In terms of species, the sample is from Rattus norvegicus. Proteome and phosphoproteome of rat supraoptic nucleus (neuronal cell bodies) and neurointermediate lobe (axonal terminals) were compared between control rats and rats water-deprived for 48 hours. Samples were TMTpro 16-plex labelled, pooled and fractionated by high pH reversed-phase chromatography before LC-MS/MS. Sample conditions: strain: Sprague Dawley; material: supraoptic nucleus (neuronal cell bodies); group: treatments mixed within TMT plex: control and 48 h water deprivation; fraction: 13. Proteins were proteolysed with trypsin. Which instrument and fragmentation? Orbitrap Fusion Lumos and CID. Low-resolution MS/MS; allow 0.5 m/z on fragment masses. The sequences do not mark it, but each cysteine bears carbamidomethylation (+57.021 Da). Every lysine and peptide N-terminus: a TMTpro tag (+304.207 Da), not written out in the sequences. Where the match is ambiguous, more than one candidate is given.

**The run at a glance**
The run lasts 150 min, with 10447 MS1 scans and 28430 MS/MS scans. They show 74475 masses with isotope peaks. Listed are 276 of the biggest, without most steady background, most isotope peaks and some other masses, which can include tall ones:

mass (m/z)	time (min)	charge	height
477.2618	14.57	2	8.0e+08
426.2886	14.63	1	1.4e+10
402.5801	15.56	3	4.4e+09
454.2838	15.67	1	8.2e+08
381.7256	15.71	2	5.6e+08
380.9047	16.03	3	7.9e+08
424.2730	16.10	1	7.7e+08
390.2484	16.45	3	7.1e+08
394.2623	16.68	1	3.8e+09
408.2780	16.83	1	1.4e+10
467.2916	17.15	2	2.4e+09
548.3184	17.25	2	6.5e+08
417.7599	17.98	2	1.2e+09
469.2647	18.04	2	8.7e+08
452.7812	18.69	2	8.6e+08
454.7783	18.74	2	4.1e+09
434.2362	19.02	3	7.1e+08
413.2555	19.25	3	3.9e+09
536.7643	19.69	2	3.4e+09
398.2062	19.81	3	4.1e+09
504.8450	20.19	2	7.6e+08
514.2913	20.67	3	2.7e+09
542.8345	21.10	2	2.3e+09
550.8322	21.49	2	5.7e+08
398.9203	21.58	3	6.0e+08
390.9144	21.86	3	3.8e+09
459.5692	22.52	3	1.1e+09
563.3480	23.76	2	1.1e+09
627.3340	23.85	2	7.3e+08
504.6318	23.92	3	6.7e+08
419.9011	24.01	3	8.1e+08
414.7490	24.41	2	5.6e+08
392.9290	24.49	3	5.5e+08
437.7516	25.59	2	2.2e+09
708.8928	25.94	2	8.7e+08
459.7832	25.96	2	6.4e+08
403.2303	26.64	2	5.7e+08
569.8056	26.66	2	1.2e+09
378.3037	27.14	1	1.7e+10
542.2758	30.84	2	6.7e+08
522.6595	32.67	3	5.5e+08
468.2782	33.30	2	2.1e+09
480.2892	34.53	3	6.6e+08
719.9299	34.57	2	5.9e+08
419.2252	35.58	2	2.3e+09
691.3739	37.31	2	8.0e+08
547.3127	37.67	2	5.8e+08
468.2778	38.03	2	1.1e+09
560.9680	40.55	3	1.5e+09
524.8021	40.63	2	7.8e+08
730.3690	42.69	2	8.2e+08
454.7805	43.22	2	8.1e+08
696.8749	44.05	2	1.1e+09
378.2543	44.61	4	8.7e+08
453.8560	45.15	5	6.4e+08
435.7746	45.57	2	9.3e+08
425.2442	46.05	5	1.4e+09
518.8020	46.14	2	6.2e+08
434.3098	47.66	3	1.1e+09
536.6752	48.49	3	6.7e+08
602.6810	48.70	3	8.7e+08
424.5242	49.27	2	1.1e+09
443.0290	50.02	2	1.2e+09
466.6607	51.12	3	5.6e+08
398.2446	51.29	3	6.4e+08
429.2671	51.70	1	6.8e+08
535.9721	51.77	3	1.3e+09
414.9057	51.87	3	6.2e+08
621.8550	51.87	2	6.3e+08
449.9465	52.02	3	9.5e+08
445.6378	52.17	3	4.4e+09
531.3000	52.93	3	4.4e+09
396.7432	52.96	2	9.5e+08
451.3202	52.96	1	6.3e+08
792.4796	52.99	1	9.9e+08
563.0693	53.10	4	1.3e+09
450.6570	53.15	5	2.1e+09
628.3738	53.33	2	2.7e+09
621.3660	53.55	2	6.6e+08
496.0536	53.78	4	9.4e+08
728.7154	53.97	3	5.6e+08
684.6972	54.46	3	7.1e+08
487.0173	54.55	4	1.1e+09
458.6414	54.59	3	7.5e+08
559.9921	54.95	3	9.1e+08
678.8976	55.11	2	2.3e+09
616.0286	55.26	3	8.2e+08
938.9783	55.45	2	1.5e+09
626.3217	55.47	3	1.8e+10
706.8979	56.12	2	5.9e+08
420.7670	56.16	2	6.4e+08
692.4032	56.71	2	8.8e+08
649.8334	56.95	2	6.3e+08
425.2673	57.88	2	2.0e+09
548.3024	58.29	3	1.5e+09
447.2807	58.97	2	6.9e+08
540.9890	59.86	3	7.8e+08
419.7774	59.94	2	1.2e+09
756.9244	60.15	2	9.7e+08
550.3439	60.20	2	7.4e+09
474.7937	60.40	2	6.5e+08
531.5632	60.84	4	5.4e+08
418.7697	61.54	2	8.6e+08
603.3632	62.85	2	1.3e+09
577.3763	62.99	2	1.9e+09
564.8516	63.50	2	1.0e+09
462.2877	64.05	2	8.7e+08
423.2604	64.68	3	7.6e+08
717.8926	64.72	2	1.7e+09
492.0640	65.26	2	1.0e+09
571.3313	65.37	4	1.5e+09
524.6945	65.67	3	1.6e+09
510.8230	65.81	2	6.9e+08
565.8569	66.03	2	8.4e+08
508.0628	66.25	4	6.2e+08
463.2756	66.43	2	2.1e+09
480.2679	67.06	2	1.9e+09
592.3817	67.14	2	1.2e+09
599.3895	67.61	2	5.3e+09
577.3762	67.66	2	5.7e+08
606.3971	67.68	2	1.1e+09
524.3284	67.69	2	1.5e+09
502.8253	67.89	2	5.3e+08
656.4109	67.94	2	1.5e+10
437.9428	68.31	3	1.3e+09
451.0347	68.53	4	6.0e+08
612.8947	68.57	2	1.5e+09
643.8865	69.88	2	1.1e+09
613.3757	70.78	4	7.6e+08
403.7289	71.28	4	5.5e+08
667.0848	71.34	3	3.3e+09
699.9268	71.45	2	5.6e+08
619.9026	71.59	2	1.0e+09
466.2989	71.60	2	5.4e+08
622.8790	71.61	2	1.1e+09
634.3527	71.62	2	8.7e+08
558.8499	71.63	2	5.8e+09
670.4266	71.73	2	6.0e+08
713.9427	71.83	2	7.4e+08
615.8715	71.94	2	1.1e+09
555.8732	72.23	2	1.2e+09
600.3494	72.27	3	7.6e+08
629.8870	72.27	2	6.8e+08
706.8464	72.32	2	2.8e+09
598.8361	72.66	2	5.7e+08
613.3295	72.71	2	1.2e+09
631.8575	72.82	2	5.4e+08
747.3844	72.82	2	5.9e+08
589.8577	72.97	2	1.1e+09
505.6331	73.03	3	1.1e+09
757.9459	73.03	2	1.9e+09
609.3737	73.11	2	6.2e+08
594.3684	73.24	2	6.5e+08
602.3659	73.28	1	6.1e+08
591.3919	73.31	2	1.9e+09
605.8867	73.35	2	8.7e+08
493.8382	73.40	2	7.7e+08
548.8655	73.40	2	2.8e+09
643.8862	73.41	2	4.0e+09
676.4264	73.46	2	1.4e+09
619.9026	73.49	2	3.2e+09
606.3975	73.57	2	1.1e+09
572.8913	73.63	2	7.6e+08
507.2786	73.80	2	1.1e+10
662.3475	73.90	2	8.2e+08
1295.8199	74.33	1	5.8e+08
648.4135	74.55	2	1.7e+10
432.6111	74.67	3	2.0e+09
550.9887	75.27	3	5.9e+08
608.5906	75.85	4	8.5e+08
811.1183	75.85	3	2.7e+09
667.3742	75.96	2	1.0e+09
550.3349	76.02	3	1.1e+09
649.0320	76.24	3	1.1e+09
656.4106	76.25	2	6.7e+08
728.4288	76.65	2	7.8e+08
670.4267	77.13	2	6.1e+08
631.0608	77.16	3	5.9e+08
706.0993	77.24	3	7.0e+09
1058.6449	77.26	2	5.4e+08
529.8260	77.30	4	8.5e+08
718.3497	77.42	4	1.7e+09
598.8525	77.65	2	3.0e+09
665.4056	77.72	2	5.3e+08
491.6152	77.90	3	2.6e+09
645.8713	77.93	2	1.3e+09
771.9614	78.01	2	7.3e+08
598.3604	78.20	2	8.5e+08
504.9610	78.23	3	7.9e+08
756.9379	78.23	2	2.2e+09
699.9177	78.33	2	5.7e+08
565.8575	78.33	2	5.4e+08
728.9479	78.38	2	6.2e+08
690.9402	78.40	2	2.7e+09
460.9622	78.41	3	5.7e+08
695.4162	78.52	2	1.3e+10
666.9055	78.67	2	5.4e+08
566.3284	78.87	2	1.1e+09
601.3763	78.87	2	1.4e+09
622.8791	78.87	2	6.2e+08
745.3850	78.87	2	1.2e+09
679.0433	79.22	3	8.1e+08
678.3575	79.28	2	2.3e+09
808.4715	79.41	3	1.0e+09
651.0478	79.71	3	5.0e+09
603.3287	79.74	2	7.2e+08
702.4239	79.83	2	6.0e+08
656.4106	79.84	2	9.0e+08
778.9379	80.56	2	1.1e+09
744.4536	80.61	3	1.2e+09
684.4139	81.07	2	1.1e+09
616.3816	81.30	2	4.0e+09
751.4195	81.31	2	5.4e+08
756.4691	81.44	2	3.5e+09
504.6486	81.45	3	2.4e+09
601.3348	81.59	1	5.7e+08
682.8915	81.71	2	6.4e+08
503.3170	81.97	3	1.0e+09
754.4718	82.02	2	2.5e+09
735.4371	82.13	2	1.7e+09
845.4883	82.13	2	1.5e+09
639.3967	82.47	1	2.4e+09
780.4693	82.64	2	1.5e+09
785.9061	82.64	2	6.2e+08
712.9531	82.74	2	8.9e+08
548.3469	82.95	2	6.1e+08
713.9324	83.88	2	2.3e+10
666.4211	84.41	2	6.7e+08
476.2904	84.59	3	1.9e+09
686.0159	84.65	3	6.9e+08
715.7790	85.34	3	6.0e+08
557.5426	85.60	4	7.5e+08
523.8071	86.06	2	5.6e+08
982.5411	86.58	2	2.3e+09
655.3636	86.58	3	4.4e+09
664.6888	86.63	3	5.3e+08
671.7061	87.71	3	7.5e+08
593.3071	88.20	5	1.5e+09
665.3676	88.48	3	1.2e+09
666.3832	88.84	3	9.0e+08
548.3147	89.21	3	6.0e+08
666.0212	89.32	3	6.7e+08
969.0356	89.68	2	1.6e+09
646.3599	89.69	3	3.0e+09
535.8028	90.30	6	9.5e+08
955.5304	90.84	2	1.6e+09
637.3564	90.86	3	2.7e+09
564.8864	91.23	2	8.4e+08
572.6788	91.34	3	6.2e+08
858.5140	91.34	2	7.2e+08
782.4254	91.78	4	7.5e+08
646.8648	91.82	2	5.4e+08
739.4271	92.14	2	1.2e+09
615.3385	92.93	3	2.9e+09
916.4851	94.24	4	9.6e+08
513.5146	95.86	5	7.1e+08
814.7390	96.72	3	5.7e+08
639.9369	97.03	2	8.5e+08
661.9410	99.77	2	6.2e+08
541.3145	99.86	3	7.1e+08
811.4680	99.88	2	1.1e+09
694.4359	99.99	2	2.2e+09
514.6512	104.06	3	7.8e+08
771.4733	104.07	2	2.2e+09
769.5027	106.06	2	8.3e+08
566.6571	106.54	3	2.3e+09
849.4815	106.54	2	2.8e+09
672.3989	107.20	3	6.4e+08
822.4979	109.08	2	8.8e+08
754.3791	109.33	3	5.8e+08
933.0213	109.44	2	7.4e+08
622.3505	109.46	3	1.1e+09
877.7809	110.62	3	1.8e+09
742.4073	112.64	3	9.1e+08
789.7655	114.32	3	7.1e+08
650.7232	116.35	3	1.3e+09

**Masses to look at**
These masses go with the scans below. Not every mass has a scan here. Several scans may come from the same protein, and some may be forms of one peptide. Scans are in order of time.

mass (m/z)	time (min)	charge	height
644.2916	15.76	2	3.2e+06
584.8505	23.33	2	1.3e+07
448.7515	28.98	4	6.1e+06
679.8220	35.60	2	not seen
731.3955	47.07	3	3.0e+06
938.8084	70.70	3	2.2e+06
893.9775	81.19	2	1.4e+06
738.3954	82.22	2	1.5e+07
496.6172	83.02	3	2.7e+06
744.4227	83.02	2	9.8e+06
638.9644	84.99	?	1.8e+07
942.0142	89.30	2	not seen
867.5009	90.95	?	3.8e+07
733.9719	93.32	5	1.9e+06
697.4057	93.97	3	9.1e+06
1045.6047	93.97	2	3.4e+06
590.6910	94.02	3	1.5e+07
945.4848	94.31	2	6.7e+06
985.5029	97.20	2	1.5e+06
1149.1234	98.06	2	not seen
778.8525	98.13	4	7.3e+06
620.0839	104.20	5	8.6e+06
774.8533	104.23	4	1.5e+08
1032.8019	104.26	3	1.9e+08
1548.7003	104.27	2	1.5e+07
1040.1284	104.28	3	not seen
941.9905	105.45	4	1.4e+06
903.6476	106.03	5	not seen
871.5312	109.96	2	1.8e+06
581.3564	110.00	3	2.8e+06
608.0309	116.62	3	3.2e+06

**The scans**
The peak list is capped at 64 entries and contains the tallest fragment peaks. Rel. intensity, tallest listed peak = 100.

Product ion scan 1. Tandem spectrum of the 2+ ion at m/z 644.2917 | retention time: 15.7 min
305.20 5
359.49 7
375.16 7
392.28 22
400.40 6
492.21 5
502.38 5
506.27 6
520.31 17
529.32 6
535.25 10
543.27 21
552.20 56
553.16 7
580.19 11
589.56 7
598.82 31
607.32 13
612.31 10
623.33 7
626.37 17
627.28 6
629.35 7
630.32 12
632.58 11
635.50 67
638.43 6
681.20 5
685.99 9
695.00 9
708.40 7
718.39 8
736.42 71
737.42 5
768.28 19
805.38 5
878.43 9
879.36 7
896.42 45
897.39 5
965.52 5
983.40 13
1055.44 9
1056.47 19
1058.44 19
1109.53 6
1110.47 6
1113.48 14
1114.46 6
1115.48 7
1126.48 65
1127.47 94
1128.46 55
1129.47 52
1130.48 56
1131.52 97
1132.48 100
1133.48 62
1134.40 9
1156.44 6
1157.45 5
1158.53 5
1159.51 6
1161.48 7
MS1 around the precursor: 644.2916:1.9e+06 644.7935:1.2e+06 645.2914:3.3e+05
Identified fragments: 375.16 y3-NH3; 392.28 b1 or y3; 502.38 b2-H2O; 520.31 b2; 535.25 y4-NH3; 552.20 y4; 553.16 y4 isotope; 607.32 b3; 635.50 precursor-H2O++; 681.20 y5; 708.40 a4; 718.39 b4-H2O; 736.42 b4; 737.42 b4 isotope; 768.28 y6; 878.43 b5-H2O; 896.42 y7 or b5; 1056.47 b6; 1113.48 b7; 1114.46 b7 isotope
Candidates, best first:
- SQSECCGR	high
From: von Willebrand factor (Vwf, A6ILU6)

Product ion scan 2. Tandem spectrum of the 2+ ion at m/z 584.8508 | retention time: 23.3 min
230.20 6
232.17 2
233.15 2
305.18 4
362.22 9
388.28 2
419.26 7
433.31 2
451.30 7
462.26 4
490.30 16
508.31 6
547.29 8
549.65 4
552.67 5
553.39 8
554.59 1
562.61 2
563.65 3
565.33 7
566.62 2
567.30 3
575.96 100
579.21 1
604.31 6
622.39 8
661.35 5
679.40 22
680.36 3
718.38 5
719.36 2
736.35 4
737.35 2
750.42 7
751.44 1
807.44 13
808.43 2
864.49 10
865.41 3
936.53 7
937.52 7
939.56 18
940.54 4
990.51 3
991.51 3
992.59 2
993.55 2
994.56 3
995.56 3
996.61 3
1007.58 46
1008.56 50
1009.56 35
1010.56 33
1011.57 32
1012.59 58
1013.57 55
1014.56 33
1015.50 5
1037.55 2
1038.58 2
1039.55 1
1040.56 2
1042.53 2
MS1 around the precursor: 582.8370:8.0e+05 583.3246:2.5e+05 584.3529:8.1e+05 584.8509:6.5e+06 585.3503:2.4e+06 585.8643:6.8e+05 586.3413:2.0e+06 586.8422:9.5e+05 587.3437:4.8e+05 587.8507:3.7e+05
Identified fragments: 362.22 b1; 419.26 b2; 451.30 y1; 462.26 a3; 490.30 b3; 508.31 y2; 547.29 b4 or y3-H2O; 565.33 y3; 575.96 precursor-H2O++; 604.31 b5; 622.39 y4; 661.35 b6; 679.40 y5; 680.36 y5 isotope; 718.38 b7; 719.36 b7 isotope; 750.42 y6; 751.44 y6 isotope; 807.44 y7; 808.43 y7 isotope
Candidates, best first:
- GGAGGGGK	high
From: Metal transporter (Cnnm1, A0A8I6G7K3)

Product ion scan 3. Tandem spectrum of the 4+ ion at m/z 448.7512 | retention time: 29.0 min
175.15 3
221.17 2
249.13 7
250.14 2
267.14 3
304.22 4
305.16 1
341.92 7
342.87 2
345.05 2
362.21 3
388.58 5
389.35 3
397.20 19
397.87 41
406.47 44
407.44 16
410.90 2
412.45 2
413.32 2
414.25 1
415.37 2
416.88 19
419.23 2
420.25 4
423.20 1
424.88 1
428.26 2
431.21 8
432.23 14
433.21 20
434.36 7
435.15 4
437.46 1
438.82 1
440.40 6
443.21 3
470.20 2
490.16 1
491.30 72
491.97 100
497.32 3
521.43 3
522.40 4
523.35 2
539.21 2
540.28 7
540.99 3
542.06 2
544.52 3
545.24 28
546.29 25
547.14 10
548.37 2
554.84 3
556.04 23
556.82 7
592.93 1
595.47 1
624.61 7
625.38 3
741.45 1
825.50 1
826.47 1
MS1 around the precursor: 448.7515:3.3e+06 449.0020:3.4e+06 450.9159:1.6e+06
Identified fragments: 175.15 y1; 304.22 y2; 341.92 y5++; 397.20 y6-H2O++; 406.47 y6++; 416.88 b5+++; 432.23 y3; 491.30 b3++; 545.24 y4; 556.04 b4++; 624.61 b5++
Candidates, best first:
- EKDEHLQER	high
From: Golgin subfamily A member 4 (Golga4, Q5U4E6)

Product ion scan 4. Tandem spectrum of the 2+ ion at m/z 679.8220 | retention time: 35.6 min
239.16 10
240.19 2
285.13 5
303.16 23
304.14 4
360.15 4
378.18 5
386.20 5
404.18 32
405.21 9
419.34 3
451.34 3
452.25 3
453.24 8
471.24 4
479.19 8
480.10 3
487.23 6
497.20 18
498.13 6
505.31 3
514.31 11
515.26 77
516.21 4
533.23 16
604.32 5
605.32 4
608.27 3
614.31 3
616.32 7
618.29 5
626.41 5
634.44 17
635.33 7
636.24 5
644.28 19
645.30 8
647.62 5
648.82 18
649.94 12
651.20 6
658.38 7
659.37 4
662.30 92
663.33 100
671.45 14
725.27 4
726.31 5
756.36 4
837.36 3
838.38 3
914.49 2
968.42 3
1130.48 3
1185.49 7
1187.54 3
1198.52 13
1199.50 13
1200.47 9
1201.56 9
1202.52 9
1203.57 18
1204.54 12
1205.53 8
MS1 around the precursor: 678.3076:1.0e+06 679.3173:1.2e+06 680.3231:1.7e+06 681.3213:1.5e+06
Identified fragments: 487.23 b2-H2O; 505.31 b2; 616.32 b3-H2O; 634.44 b3; 635.33 b3 isotope; 725.27 y5; 837.36 y6-NH3
Candidates, best first:
- SIECCTER	fairly high
From: Serine/threonine-protein kinase receptor (Bmpr1b, A0A8I6A0G0)

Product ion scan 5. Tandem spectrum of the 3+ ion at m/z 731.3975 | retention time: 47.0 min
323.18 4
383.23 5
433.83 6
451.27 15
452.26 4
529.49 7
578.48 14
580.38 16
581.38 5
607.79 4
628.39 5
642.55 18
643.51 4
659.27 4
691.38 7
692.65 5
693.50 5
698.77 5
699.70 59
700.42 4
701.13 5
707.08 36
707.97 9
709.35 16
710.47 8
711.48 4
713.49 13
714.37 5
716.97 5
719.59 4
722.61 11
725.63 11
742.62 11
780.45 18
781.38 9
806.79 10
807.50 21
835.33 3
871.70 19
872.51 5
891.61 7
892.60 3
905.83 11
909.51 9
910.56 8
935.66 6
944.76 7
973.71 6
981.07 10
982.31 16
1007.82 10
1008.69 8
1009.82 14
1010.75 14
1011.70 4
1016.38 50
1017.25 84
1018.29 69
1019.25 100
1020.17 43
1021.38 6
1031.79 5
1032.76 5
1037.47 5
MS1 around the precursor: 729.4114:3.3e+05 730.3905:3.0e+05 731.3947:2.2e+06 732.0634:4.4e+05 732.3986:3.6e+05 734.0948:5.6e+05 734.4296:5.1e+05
Identified fragments: 451.27 y1; 452.26 y1 isotope; 578.48 b4++; 580.38 y2; 581.38 y2 isotope; 642.55 b5++; 691.38 y3-H2O; 707.08 b6++; 709.35 y3; 710.47 y3 isotope; 725.63 precursor-H2O+++; 742.62 b7++; 780.45 y4; 781.38 y4 isotope; 806.79 b8++; 871.70 b9++; 909.51 y5; 1037.47 y6
Candidates, best first:
- KECEQEAEEK	high
From: Golgin subfamily A member 4 (Golga4, Q5U4E6)

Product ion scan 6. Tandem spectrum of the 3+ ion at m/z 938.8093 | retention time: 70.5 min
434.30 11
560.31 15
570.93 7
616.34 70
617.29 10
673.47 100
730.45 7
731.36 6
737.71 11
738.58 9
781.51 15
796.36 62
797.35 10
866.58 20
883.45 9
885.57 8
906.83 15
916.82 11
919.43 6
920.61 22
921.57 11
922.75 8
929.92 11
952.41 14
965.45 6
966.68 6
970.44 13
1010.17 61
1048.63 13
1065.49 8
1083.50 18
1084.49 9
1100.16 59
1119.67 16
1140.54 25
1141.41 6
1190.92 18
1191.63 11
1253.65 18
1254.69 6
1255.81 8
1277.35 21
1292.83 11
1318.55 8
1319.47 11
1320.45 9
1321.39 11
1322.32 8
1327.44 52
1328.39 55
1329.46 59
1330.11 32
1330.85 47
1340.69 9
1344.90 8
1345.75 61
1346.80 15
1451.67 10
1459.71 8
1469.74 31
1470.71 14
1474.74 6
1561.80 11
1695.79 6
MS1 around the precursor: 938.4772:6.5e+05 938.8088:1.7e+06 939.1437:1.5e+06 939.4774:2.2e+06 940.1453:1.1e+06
Identified fragments: 434.30 b1; 560.31 y7++; 570.93 b8++; 616.34 y5; 617.29 y5 isotope; 673.47 y9++; 781.51 y11++; 796.36 b4; 797.35 b4 isotope; 866.58 y13++; 883.45 b5; 952.41 b6-H2O; 970.44 b6; 1010.17 y16++; 1048.63 y6; 1065.49 b7-H2O; 1083.50 b7; 1084.49 b7 isotope; 1100.16 b15++; 1119.67 y7; 1140.54 b8; 1141.41 b8 isotope; 1190.92 y19++; 1253.65 b9; 1254.69 b9 isotope; 1277.35 b18++; 1340.69 b10; 1345.75 y9; 1346.80 y9 isotope; 1451.67 b11-H2O; 1469.74 b11; 1470.71 b11 isotope; 1474.74 y10; 1561.80 y11; 1695.79 b13
Candidates, best first:
- ESCDSSLGLSEPEAKPQESR	high
From: Transforming, acidic coiled-coil containing protein 1 (Tacc1, A0ABK0LGK2)

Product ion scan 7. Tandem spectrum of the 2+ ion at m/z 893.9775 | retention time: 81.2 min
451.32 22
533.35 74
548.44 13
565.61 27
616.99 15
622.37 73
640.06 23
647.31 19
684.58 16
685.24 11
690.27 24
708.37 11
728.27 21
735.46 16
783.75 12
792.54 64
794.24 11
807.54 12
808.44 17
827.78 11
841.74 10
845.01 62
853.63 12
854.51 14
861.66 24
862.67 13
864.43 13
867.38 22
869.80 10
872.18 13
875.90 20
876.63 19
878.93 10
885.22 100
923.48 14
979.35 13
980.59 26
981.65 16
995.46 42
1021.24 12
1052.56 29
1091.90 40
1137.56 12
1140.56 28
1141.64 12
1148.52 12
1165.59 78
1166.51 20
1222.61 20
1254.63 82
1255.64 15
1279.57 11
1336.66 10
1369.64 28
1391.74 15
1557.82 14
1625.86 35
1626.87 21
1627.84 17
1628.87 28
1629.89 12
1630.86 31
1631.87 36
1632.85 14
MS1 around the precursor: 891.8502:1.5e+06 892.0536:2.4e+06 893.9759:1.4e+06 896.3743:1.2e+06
Identified fragments: 451.32 y1; 533.35 b2; 622.37 y4; 647.31 b3; 685.24 y11++; 735.46 y5; 792.54 y6; 807.54 b4; 864.43 b5; 885.22 precursor-H2O++; 923.48 y7; 980.59 y8; 981.65 y8 isotope; 995.46 b6; 1052.56 b7; 1137.56 a8; 1140.56 y9; 1141.64 y9 isotope; 1148.52 b8-NH3; 1165.59 b8; 1166.51 b8 isotope; 1222.61 b9; 1254.63 y10; 1255.64 y10 isotope; 1279.57 b10; 1336.66 b11; 1369.64 y11
Candidates, best first:
- LN(deam)NCGMGIGGGK	fairly high
- LNN(deam)CGMGIGGGK	very low
From: Ran GTPase-activating protein 1 (Rangap1, A0A0G2K5R3)

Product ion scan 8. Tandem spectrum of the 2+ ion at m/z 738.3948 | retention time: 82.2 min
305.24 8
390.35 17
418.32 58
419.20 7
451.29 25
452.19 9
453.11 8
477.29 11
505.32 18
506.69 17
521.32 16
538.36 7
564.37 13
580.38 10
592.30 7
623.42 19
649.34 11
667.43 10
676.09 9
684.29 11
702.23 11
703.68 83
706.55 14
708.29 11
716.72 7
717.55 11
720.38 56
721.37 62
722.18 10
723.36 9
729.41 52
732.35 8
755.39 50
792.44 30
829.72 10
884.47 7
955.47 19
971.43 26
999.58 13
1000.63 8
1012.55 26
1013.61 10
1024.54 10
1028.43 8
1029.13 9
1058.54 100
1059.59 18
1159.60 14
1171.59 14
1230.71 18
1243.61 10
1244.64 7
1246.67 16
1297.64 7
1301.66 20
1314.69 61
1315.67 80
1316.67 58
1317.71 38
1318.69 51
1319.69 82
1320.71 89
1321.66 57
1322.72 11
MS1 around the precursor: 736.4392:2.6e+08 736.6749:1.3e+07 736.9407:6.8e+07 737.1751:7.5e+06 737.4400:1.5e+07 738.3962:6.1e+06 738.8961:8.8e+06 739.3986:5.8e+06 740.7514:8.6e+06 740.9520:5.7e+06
Identified fragments: 390.35 a1; 418.32 b1; 419.20 b1 isotope; 477.29 a2; 505.32 b2; 521.32 y5; 564.37 a3; 592.30 b3; 684.29 y6; 721.37 b4; 722.18 b4 isotope; 729.41 precursor-H2O++; 755.39 y7; 792.44 b5; 884.47 y8; 955.47 b6; 971.43 y9; 1012.55 b7; 1013.61 b7 isotope; 1058.54 y10; 1059.59 y10 isotope; 1159.60 b8; 1230.71 b9; 1301.66 b10
Candidates, best first:
- LSSEAYGFAAR	high
From: von Willebrand factor (Vwf, A6ILU6)

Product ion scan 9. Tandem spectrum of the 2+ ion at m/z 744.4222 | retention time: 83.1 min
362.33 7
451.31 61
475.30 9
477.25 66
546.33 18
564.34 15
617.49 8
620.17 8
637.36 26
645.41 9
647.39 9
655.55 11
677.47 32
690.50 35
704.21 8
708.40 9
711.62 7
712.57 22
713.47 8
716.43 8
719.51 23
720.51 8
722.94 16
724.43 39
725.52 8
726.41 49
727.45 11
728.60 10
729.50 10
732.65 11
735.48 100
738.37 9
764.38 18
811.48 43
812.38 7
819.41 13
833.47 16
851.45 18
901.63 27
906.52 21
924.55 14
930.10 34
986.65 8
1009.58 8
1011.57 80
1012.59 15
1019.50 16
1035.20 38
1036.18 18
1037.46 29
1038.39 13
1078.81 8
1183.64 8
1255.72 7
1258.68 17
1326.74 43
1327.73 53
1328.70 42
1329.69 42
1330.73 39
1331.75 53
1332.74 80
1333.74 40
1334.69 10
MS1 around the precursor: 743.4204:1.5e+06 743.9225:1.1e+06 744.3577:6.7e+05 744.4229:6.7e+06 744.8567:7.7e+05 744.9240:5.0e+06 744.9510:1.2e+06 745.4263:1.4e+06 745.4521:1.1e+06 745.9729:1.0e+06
Identified fragments: 362.33 b1; 451.31 y1; 477.25 b2; 546.33 b3-H2O; 564.34 b3; 637.36 y2; 677.47 b4; 724.43 y3; 725.52 y3 isotope; 735.48 precursor-H2O++; 764.38 b5; 811.48 y4; 812.38 y4 isotope; 833.47 b6-H2O; 851.45 b6; 906.52 y5-H2O; 924.55 y5; 1011.57 y6; 1012.59 y6 isotope; 1019.50 b7-H2O; 1037.46 b7; 1038.39 b7 isotope
Candidates, best first:
- GDSLSSWK	high
From: von Willebrand factor (Vwf, A6ILU6)

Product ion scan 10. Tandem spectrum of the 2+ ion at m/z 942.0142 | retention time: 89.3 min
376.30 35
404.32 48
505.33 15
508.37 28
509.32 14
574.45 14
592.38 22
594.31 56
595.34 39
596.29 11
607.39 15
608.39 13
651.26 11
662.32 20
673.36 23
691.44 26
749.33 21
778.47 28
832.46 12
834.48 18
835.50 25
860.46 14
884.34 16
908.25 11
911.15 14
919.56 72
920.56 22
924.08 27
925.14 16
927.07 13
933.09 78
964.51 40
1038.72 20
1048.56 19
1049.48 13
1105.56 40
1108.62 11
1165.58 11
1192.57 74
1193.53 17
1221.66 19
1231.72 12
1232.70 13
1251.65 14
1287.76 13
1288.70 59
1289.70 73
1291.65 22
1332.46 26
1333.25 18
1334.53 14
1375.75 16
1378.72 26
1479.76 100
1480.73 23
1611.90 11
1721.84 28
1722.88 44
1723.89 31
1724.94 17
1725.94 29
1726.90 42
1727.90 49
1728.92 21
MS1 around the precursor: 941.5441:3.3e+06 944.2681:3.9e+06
Identified fragments: 376.30 a1; 404.32 b1; 505.33 b2; 574.45 b3-H2O; 592.38 b3; 662.32 y5; 673.36 b4-H2O; 691.44 b4; 778.47 b5; 832.46 y7; 835.50 b6; 919.56 y8; 920.56 y8 isotope; 933.09 precursor-H2O++; 964.51 b7; 1048.56 y9; 1049.48 y9 isotope; 1105.56 y10; 1108.62 b9; 1192.57 y11; 1193.53 y11 isotope; 1221.66 b10; 1291.65 y12; 1378.72 y13; 1479.76 y14; 1611.90 b13
Candidates, best first:
- VTSVSGESGLYNLPR	high
From: GRB2-associated binding protein 1 (Gab1, A0ABK0M2Z7)

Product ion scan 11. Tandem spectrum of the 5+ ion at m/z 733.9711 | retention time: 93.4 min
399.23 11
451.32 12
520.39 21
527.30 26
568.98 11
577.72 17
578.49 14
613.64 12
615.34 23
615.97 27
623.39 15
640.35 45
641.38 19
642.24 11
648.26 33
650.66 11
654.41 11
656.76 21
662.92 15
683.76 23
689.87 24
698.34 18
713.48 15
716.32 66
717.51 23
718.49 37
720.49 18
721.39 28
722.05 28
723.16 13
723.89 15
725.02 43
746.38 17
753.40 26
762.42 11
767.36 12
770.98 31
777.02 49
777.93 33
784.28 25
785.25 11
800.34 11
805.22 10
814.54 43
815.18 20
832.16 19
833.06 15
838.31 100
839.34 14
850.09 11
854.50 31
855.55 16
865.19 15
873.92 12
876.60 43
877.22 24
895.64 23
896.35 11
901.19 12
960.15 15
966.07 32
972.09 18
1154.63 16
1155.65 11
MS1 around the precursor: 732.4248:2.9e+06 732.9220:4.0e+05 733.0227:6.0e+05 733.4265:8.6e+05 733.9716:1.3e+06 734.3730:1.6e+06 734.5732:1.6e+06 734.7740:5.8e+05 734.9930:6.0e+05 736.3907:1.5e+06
Identified fragments: 399.23 y3; 520.39 y9++; 527.30 y4; 615.34 b3 or b8++; 640.35 y5; 641.38 y5 isotope; 721.39 b10++; 753.40 y6; 777.02 b17+++; 800.34 y14++; 814.54 b18+++; 838.31 b19+++; 850.09 y15++; 854.50 y7; 855.55 y7 isotope; 876.60 b20+++; 1154.63 y10; 1155.65 y10 isotope
Candidates, best first:
- RPGDVWTLPDQCHTVTCLAN(deam)GQTLLQSHR	fairly high
From: von Willebrand factor (Vwf, A6ILU6)

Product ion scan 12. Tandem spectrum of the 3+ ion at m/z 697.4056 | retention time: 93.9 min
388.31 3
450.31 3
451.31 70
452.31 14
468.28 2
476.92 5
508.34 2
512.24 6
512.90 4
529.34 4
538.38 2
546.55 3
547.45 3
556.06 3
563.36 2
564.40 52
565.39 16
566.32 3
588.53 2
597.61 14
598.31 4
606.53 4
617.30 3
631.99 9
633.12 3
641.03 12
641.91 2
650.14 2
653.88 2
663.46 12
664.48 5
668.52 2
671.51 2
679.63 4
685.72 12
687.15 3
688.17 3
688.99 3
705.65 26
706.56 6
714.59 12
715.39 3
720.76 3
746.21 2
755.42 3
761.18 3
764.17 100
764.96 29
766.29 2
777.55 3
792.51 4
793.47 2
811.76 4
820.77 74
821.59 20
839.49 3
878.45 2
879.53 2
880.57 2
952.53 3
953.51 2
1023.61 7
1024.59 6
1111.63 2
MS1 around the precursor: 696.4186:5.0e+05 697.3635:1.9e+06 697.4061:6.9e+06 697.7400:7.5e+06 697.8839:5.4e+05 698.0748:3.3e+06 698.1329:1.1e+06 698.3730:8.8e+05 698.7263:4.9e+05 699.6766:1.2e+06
Identified fragments: 451.31 y1; 452.31 y1 isotope; 468.28 b1; 512.24 b7++; 564.40 y2; 565.39 y2 isotope; 597.61 b9-H2O++; 641.03 b10-H2O++; 663.46 y3; 664.48 y3 isotope; 705.65 b11-H2O++; 714.59 b11++; 764.17 b12++; 792.51 y4; 793.47 y4 isotope; 820.77 b13++; 839.49 b5; 879.53 y5; 952.53 b6; 953.51 b6 isotope; 1023.61 b7
Candidates, best first:
- YVGSQLASTSEVLK	high
From: von Willebrand factor (Vwf, A6ILU6)

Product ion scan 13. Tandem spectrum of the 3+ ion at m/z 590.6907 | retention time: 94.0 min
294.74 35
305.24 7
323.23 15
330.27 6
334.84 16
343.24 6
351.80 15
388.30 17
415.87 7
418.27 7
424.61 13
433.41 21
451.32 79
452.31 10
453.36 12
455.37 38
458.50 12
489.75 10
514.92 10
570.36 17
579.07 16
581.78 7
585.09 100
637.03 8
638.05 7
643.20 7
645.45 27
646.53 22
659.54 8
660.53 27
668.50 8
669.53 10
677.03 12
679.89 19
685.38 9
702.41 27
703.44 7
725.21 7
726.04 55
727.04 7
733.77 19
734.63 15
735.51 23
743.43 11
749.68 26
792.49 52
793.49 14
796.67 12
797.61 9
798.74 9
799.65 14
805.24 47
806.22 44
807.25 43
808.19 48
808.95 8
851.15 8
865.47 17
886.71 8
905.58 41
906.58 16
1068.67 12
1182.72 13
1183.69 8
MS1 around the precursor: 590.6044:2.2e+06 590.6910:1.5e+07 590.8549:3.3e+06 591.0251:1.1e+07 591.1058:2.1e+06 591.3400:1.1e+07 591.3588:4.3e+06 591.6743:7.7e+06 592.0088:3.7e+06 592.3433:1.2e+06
Identified fragments: 294.74 y2++; 351.80 y3++; 418.27 b1; 451.32 y1; 452.31 y1 isotope; 453.36 b6++; 489.75 y5++; 570.36 y2-H2O; 645.45 b4; 660.53 b9++; 677.03 y9++; 685.38 y3-NH3; 702.41 y3; 703.44 y3 isotope; 792.49 b5; 793.49 b5 isotope; 865.47 y4; 905.58 b6; 906.58 b6 isotope; 1068.67 b7; 1182.72 b8; 1183.69 b8 isotope
Candidates, best first:
- IGGLFIYNHK	high
From: AP-2 complex subunit mu (Ap2m1, P84092)

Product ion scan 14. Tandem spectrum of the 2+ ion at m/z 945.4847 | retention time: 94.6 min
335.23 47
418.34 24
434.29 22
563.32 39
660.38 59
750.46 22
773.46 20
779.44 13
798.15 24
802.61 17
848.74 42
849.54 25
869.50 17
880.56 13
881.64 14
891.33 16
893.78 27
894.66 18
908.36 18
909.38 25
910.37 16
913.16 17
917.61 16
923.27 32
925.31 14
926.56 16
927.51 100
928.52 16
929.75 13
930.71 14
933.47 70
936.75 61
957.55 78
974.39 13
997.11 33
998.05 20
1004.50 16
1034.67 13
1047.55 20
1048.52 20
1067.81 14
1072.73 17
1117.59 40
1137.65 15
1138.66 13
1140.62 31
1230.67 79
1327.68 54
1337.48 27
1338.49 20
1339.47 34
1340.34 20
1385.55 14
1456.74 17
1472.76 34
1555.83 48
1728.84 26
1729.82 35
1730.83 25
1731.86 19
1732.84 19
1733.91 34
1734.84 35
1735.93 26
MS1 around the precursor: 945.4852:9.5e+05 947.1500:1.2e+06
Identified fragments: 335.23 y2; 434.29 b1; 563.32 y4 or b2; 660.38 y5 or b3; 773.46 y6; 869.50 y7-NH3; 933.47 b6; 936.75 precursor-H2O++; 957.55 y8; 1004.50 b7; 1117.59 b8; 1230.67 y11; 1327.68 y12; 1456.74 y13; 1555.83 b12
Candidates, best first:
- EEPSADALLPIDCR	high
From: Complement component C9 (C9, Q62930)

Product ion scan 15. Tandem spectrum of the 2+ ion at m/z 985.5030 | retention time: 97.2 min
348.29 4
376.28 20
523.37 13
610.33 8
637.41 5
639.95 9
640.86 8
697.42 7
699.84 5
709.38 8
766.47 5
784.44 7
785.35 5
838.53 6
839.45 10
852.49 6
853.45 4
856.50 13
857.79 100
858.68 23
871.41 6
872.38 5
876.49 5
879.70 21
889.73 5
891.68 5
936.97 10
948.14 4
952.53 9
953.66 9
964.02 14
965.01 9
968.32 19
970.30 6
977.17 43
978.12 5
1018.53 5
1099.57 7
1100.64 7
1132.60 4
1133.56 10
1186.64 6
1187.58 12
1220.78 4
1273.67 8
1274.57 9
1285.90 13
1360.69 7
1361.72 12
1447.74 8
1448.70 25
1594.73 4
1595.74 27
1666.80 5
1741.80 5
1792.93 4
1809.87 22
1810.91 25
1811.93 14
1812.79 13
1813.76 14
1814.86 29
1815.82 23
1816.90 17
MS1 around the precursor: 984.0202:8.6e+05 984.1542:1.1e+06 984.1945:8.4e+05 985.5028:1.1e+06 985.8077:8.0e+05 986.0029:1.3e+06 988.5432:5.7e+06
Identified fragments: 348.29 a1; 376.28 b1; 523.37 b2; 610.33 b3; 637.41 y5; 697.42 b4; 766.47 b5-H2O; 784.44 b5; 838.53 y7; 871.41 b6; 952.53 y8; 1018.53 b7; 1099.57 y9; 1132.60 b8; 1186.64 y10; 1273.67 y11; 1360.69 y12; 1447.74 y13; 1594.73 y14; 1666.80 a13
Candidates, best first:
- AFSSSSFNSNTFLTR	high
From: Ran GTPase-activating protein 1 (Rangap1, A0A0G2K5R3)

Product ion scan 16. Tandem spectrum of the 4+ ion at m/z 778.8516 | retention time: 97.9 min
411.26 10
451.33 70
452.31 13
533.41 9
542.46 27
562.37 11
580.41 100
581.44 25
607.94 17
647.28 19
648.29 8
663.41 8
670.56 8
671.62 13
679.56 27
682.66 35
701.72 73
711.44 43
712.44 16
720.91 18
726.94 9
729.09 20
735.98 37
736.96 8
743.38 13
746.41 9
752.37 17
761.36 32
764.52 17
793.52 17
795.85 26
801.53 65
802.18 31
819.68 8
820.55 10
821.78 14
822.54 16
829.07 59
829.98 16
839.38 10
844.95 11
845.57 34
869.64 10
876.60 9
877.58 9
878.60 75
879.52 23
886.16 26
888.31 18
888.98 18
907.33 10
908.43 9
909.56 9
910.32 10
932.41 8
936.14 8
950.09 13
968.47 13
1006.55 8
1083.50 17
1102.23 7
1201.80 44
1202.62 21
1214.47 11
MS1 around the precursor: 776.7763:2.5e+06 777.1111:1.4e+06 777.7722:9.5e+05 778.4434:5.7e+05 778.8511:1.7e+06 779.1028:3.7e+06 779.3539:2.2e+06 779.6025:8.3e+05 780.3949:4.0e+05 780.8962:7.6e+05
Identified fragments: 451.33 y1; 452.31 y1 isotope; 562.37 y2-H2O; 580.41 y2; 581.44 y2 isotope; 679.56 y9++; 711.44 y3; 712.44 y3 isotope; 729.09 y10++; 735.98 b10++; 752.37 b4; 764.52 y11++ or y4-H2O; 793.52 b11++; 821.78 y12++; 829.07 b12++; 839.38 b5; 869.64 b13-H2O++; 878.60 b13++; 886.16 y13++; 936.14 b14++; 950.09 y14++; 968.47 b6; 1006.55 y15-H2O++; 1083.50 b7; 1102.23 b17++; 1201.80 b19++; 1214.47 b8
Candidates, best first:
- NADM(ox)SEDMQQDAVDCATQAMEK	high
From: Dynein light chain 2, cytoplasmic (Dynll2, Q78P75)

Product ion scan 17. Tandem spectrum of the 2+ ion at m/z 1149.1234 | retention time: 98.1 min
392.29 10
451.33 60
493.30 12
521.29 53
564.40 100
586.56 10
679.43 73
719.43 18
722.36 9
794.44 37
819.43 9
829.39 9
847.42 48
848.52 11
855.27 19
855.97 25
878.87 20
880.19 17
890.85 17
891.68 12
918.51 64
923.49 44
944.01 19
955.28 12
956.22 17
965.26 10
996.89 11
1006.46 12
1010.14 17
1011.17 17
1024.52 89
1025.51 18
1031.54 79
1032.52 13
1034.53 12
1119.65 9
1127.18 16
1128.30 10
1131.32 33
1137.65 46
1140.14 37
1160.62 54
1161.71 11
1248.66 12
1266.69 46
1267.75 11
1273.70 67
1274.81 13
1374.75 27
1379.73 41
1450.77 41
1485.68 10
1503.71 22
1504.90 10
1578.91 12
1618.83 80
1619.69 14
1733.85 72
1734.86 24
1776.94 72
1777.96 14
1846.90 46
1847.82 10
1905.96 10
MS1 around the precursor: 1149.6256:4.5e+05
Identified fragments: 392.29 b1; 451.33 y1; 493.30 a2; 521.29 b2; 564.40 y2; 679.43 y3; 719.43 b4; 794.44 y4; 819.43 a5; 829.39 b5-H2O; 847.42 b5; 848.52 b5 isotope; 880.19 y13-H2O++; 918.51 b6; 923.49 y5; 1006.46 y6-H2O; 1024.52 y6; 1025.51 y6 isotope; 1031.54 b7; 1032.52 b7 isotope; 1119.65 y7-H2O; 1137.65 y7; 1140.14 precursor-H2O++; 1160.62 b8; 1161.71 b8 isotope; 1248.66 y8-H2O; 1266.69 y8; 1267.75 y8 isotope; 1273.70 b9; 1274.81 b9 isotope; 1374.75 b10; 1379.73 y9; 1450.77 y10; 1485.68 b11-H2O; 1503.71 b11; 1504.90 b11 isotope; 1578.91 y11; 1618.83 b12; 1619.69 b12 isotope; 1733.85 b13; 1734.86 b13 isotope; 1776.94 y13; 1777.96 y13 isotope; 1846.90 b14; 1847.82 b14 isotope; 1905.96 y14
Candidates, best first:
- SEPTQALELTEDDIK	high
From: Thioredoxin-like protein 1 (Txnl1, Q920J4)

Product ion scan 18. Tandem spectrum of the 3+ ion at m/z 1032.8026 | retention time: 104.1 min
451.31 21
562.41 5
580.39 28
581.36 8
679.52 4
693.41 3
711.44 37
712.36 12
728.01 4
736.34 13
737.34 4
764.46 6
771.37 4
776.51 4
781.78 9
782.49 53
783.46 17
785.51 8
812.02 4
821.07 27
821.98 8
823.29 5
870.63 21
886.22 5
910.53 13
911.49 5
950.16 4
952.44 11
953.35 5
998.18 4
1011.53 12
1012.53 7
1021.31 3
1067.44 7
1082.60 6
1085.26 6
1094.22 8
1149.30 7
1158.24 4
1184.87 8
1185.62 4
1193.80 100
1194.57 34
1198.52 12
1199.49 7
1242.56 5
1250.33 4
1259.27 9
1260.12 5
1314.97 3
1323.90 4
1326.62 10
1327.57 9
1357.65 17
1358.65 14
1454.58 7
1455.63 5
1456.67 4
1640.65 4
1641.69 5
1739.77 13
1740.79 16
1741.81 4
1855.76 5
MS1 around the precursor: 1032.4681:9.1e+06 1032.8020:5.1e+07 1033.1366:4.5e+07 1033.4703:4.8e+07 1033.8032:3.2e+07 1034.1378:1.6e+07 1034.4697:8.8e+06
Compared with scan 16, the neutral mass is about 15.99 Da lighter. Shared peaks include scan 16's y1, y2, y3, y9++, y13++ and y14++. Shifted by that mass: scan 16's b4 to 736.34, b5 to 823.29, b6 to 952.44, b7 to 1067.44, b8 to 1198.52.
Identified fragments: 451.31 y1; 562.41 y2-H2O; 580.39 y2; 581.36 y2 isotope; 679.52 y9++; 693.41 y3-H2O; 711.44 y3; 712.36 y3 isotope; 736.34 b4; 737.34 b4 isotope; 776.51 b11-H2O++; 782.49 y4; 783.46 y4 isotope; 785.51 b11++; 812.02 b12-H2O++; 821.07 b12++; 823.29 b5; 870.63 b13++; 886.22 y13++; 910.53 y5; 911.49 y5 isotope; 950.16 y14++; 952.44 b6; 953.35 b6 isotope; 1011.53 y6; 1012.53 y6 isotope; 1067.44 b7; 1082.60 y7; 1094.22 b17++; 1158.24 b18++; 1193.80 b19++; 1198.52 b8; 1199.49 b8 isotope; 1242.56 y8; 1259.27 b20++; 1326.62 b9; 1327.57 b9 isotope; 1357.65 y9; 1358.65 y9 isotope; 1454.58 b10; 1455.63 b10 isotope; 1640.65 b12; 1739.77 b13; 1740.79 b13 isotope
Candidates, best first:
- NADMSEDMQQDAVDCATQAMEK	high
From: Dynein light chain 2, cytoplasmic (Dynll2, Q78P75)

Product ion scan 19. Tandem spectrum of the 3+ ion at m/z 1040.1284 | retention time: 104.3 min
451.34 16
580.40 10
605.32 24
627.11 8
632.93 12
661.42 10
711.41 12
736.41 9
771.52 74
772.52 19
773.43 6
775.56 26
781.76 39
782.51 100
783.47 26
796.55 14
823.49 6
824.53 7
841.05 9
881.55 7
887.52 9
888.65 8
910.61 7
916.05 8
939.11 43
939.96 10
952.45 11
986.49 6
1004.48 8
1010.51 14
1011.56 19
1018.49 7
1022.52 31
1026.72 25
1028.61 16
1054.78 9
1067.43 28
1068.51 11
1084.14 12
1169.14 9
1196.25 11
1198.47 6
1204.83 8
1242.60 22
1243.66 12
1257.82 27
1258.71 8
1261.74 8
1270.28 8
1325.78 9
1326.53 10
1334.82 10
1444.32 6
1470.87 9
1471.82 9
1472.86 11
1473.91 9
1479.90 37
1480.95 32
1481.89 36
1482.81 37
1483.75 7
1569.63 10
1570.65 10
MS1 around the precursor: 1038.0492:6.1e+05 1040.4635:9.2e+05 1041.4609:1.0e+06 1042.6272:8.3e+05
Relative to scan 18, this peptide measures about 21.98 Da heavier. Recurring here: that scan's b9, y1, y2, y3, y4, y5, y6 and y8. Shifted by that mass, divided by the ion's charge: that scan's b18++ to 1169.14, b19++ to 1204.83, b20++ to 1270.28.
Identified fragments: 451.34 y1; 580.40 y2; 605.32 b3; 711.41 y3; 736.41 b4; 775.56 y11++; 782.51 y4; 783.47 y4 isotope; 823.49 b5; 910.61 y5; 939.11 b14++; 952.45 b6; 1011.56 y6; 1026.72 y15++; 1054.78 b16++; 1067.43 b7; 1068.51 b7 isotope; 1084.14 y16++; 1169.14 b18++; 1198.47 b8; 1204.83 b19++; 1242.60 y8; 1243.66 y8 isotope; 1257.82 y19++; 1270.28 b20++; 1326.53 b9; 1334.82 b21++; 1569.63 b11; 1570.65 b11 isotope
Candidates, best first:
- NADMSEDMQQDAVDCATQAMEK with a sodium ion in place of a proton (+21.982 Da); the site is not settled	fairly high
From: Dynein light chain 2, cytoplasmic (Dynll2, Q78P75)

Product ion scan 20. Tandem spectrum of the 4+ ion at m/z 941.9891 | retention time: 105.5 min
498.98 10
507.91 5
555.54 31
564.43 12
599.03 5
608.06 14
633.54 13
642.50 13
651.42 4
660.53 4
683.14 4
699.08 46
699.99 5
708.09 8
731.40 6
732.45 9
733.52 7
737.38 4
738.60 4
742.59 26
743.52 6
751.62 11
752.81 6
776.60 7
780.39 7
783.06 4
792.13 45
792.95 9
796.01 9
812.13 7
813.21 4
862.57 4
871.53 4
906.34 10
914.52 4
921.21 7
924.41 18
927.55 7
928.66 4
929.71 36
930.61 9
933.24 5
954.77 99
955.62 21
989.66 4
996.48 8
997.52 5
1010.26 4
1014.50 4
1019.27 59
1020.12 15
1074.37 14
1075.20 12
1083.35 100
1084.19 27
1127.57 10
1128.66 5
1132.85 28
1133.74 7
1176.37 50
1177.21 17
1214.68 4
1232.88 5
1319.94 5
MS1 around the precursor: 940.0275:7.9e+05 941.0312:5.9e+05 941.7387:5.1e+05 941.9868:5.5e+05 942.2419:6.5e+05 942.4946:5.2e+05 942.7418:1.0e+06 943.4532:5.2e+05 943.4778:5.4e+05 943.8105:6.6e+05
Identified fragments: 564.43 b7++; 608.06 b8++; 651.42 b3; 660.53 y9++; 708.09 b10++; 732.45 y4; 751.62 b11++; 776.60 y11++; 780.39 b4; 812.13 y12++; 862.57 y13++; 871.53 y5-NH3; 906.34 y14++; 927.55 b5; 928.66 b5 isotope; 929.71 b14++; 954.77 y15++; 989.66 y6; 996.48 b6-H2O; 1014.50 b6; 1019.27 y16++; 1083.35 y17++; 1127.57 b7; 1128.66 b7 isotope; 1132.85 y18++; 1176.37 y19++; 1232.88 y20++
Candidates, best first:
- SQMEFSISSLSVQEPSTATMTNDTRPLAK	high
From: Similar to human chromosome 1 open reading frame 198 (C19h1orf198, D3ZY47)

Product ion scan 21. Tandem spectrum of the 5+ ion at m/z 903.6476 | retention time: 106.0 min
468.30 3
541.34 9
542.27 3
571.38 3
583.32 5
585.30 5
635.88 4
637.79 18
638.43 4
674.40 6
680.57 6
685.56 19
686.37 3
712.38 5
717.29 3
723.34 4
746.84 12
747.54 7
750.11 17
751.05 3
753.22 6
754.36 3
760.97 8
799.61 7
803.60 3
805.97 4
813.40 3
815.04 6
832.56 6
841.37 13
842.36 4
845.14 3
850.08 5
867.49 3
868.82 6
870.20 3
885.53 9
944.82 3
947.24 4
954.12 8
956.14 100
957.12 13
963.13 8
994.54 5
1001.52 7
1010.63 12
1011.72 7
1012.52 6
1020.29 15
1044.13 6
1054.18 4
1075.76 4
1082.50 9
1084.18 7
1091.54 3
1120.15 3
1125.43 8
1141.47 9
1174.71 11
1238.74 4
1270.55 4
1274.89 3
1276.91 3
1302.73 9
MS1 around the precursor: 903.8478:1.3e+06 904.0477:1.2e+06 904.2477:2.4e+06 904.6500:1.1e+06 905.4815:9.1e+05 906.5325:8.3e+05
Identified fragments: 468.30 b1; 541.34 y5; 542.27 y5 isotope; 583.32 b2; 685.56 y10++; 712.38 b3; 750.11 y11++; 760.97 y18+++; 841.37 b4; 842.36 b4 isotope; 956.14 y15++; 1010.63 b15++; 1020.29 y16++; 1082.50 y26+++; 1084.18 y17++; 1141.47 b8; 1174.71 b18++; 1270.55 b9; 1302.73 b20++
Candidates, best first:
- YDEEGGGEEDQDYDLSQLQQPDTVEPDAIKPVGIR	high
From: Cadherin-2 (Cdh2, Q9Z1Y3)

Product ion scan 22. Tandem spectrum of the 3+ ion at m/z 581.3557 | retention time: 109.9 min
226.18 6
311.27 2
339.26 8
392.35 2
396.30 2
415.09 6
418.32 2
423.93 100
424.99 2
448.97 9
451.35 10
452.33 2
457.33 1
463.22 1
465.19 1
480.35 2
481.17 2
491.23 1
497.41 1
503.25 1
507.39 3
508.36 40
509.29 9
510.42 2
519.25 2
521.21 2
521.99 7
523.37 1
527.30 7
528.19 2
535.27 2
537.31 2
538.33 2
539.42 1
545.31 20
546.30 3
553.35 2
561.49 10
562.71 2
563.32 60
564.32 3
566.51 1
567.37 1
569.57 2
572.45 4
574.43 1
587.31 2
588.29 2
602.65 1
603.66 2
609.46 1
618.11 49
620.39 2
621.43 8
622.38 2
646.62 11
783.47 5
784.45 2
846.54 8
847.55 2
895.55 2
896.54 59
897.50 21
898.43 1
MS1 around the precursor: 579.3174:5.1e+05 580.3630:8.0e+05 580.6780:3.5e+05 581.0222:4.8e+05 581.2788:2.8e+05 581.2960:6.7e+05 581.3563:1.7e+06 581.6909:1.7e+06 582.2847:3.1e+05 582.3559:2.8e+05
Identified fragments: 226.18 y1++; 423.93 y5++; 448.97 b5++; 451.35 y1; 452.33 y1 isotope; 508.36 y2; 509.29 y2 isotope; 561.49 b7++; 618.11 b8++; 621.43 y3; 622.38 y3 isotope; 646.62 b9++; 783.47 b4; 784.45 b4 isotope; 846.54 y5; 847.55 y5 isotope; 896.54 b5; 897.50 b5 isotope
Candidates, best first:
- ALMYIPQLGK	high
From: HECT domain E3 ubiquitin protein ligase 4 (Hectd4, A0A8I5ZZM0)

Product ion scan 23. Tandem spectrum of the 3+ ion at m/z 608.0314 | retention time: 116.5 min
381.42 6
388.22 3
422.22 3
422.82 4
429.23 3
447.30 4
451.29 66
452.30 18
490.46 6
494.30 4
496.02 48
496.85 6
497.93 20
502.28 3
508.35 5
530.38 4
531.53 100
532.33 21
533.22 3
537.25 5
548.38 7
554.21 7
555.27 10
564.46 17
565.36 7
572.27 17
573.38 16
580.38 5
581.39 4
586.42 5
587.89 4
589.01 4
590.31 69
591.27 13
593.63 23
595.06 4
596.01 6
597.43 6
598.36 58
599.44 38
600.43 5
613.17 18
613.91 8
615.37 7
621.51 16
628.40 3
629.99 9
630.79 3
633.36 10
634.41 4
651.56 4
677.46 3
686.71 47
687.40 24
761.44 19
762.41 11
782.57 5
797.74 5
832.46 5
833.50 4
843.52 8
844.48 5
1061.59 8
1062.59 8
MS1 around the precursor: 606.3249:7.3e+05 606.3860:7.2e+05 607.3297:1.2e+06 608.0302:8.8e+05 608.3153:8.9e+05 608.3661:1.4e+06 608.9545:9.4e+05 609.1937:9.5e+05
Identified fragments: 422.22 b5++; 451.29 y1; 452.30 y1 isotope; 496.02 b6++; 531.53 b7++; 580.38 y2-H2O; 598.36 y2; 613.17 b8++; 615.37 b3-H2O; 633.36 b3; 634.41 b3 isotope; 686.71 b9++; 761.44 y3; 762.41 y3 isotope; 832.46 y4; 843.52 b5; 844.48 b5 isotope; 1061.59 b7
Candidates, best first:
- QVTPLFAYFK	high
From: Aminopeptidase N (Anpep, P15684)

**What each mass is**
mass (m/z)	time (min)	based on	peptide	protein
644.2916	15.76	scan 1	SQSECCGR	Vwf
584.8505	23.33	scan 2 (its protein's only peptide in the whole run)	GGAGGGGK	Cnnm1 (rests on one peptide)
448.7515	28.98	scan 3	EKDEHLQER	Golga4
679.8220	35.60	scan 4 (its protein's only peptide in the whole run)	SIECCTER	Bmpr1b (rests on one peptide)
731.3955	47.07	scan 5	KECEQEAEEK	Golga4
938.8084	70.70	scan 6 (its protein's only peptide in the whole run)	ESCDSSLGLSEPEAKPQESR	Tacc1 (rests on one peptide)
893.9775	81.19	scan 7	LN(deam)NCGMGIGGGK (site uncertain)	Rangap1
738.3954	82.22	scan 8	LSSEAYGFAAR	Vwf
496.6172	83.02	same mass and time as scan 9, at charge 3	GDSLSSWK	Vwf
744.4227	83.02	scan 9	GDSLSSWK	Vwf
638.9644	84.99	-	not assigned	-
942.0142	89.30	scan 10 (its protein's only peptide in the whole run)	VTSVSGESGLYNLPR	Gab1 (rests on one peptide)
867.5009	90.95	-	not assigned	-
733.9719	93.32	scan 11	RPGDVWTLPDQCHTVTCLAN(deam)GQTLLQSHR	Vwf
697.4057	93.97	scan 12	YVGSQLASTSEVLK	Vwf
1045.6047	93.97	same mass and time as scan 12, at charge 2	YVGSQLASTSEVLK	Vwf
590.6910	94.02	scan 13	IGGLFIYNHK	Ap2m1
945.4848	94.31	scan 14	EEPSADALLPIDCR	C9
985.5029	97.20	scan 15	AFSSSSFNSNTFLTR	Rangap1
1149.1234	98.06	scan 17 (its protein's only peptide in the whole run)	SEPTQALELTEDDIK	Txnl1 (rests on one peptide)
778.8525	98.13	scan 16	NADM(ox)SEDMQQDAVDCATQAMEK	Dynll2
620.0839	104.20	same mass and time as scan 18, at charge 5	NADMSEDMQQDAVDCATQAMEK	Dynll2
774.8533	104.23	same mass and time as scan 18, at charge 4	NADMSEDMQQDAVDCATQAMEK	Dynll2
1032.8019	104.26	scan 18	NADMSEDMQQDAVDCATQAMEK	Dynll2
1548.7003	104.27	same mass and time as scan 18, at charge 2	NADMSEDMQQDAVDCATQAMEK	Dynll2
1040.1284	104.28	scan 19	NADMSEDMQQDAVDCATQAMEK with a sodium ion in place of a proton (+21.982 Da); the site is not settled	Dynll2
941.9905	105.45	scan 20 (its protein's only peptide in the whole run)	SQMEFSISSLSVQEPSTATMTNDTRPLAK	C19h1orf198 (rests on one peptide)
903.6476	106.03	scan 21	YDEEGGGEEDQDYDLSQLQQPDTVEPDAIKPVGIR	Cdh2
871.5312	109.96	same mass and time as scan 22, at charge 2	ALMYIPQLGK	Hectd4
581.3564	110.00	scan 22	ALMYIPQLGK	Hectd4
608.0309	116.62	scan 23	QVTPLFAYFK	Anpep

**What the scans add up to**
- Scans 1, 8, 9, 11 and 12: 5 peptides of von Willebrand factor (Vwf, A6ILU6). These scans cover residues 129-139, 1349-1362, 1888-1916, 2507-2514 and 2635-2642 of its 2812 residues.
- Scans 3 and 5: 2 peptides of Golgin subfamily A member 4 (Golga4, Q5U4E6). These scans cover residues 813-821 and 2001-2010 of its 2259 residues.
- Scans 7 and 15: 2 peptides of Ran GTPase-activating protein 1 (Rangap1, A0A0G2K5R3). These scans cover residues 197-208 and 548-562 of its 634 residues.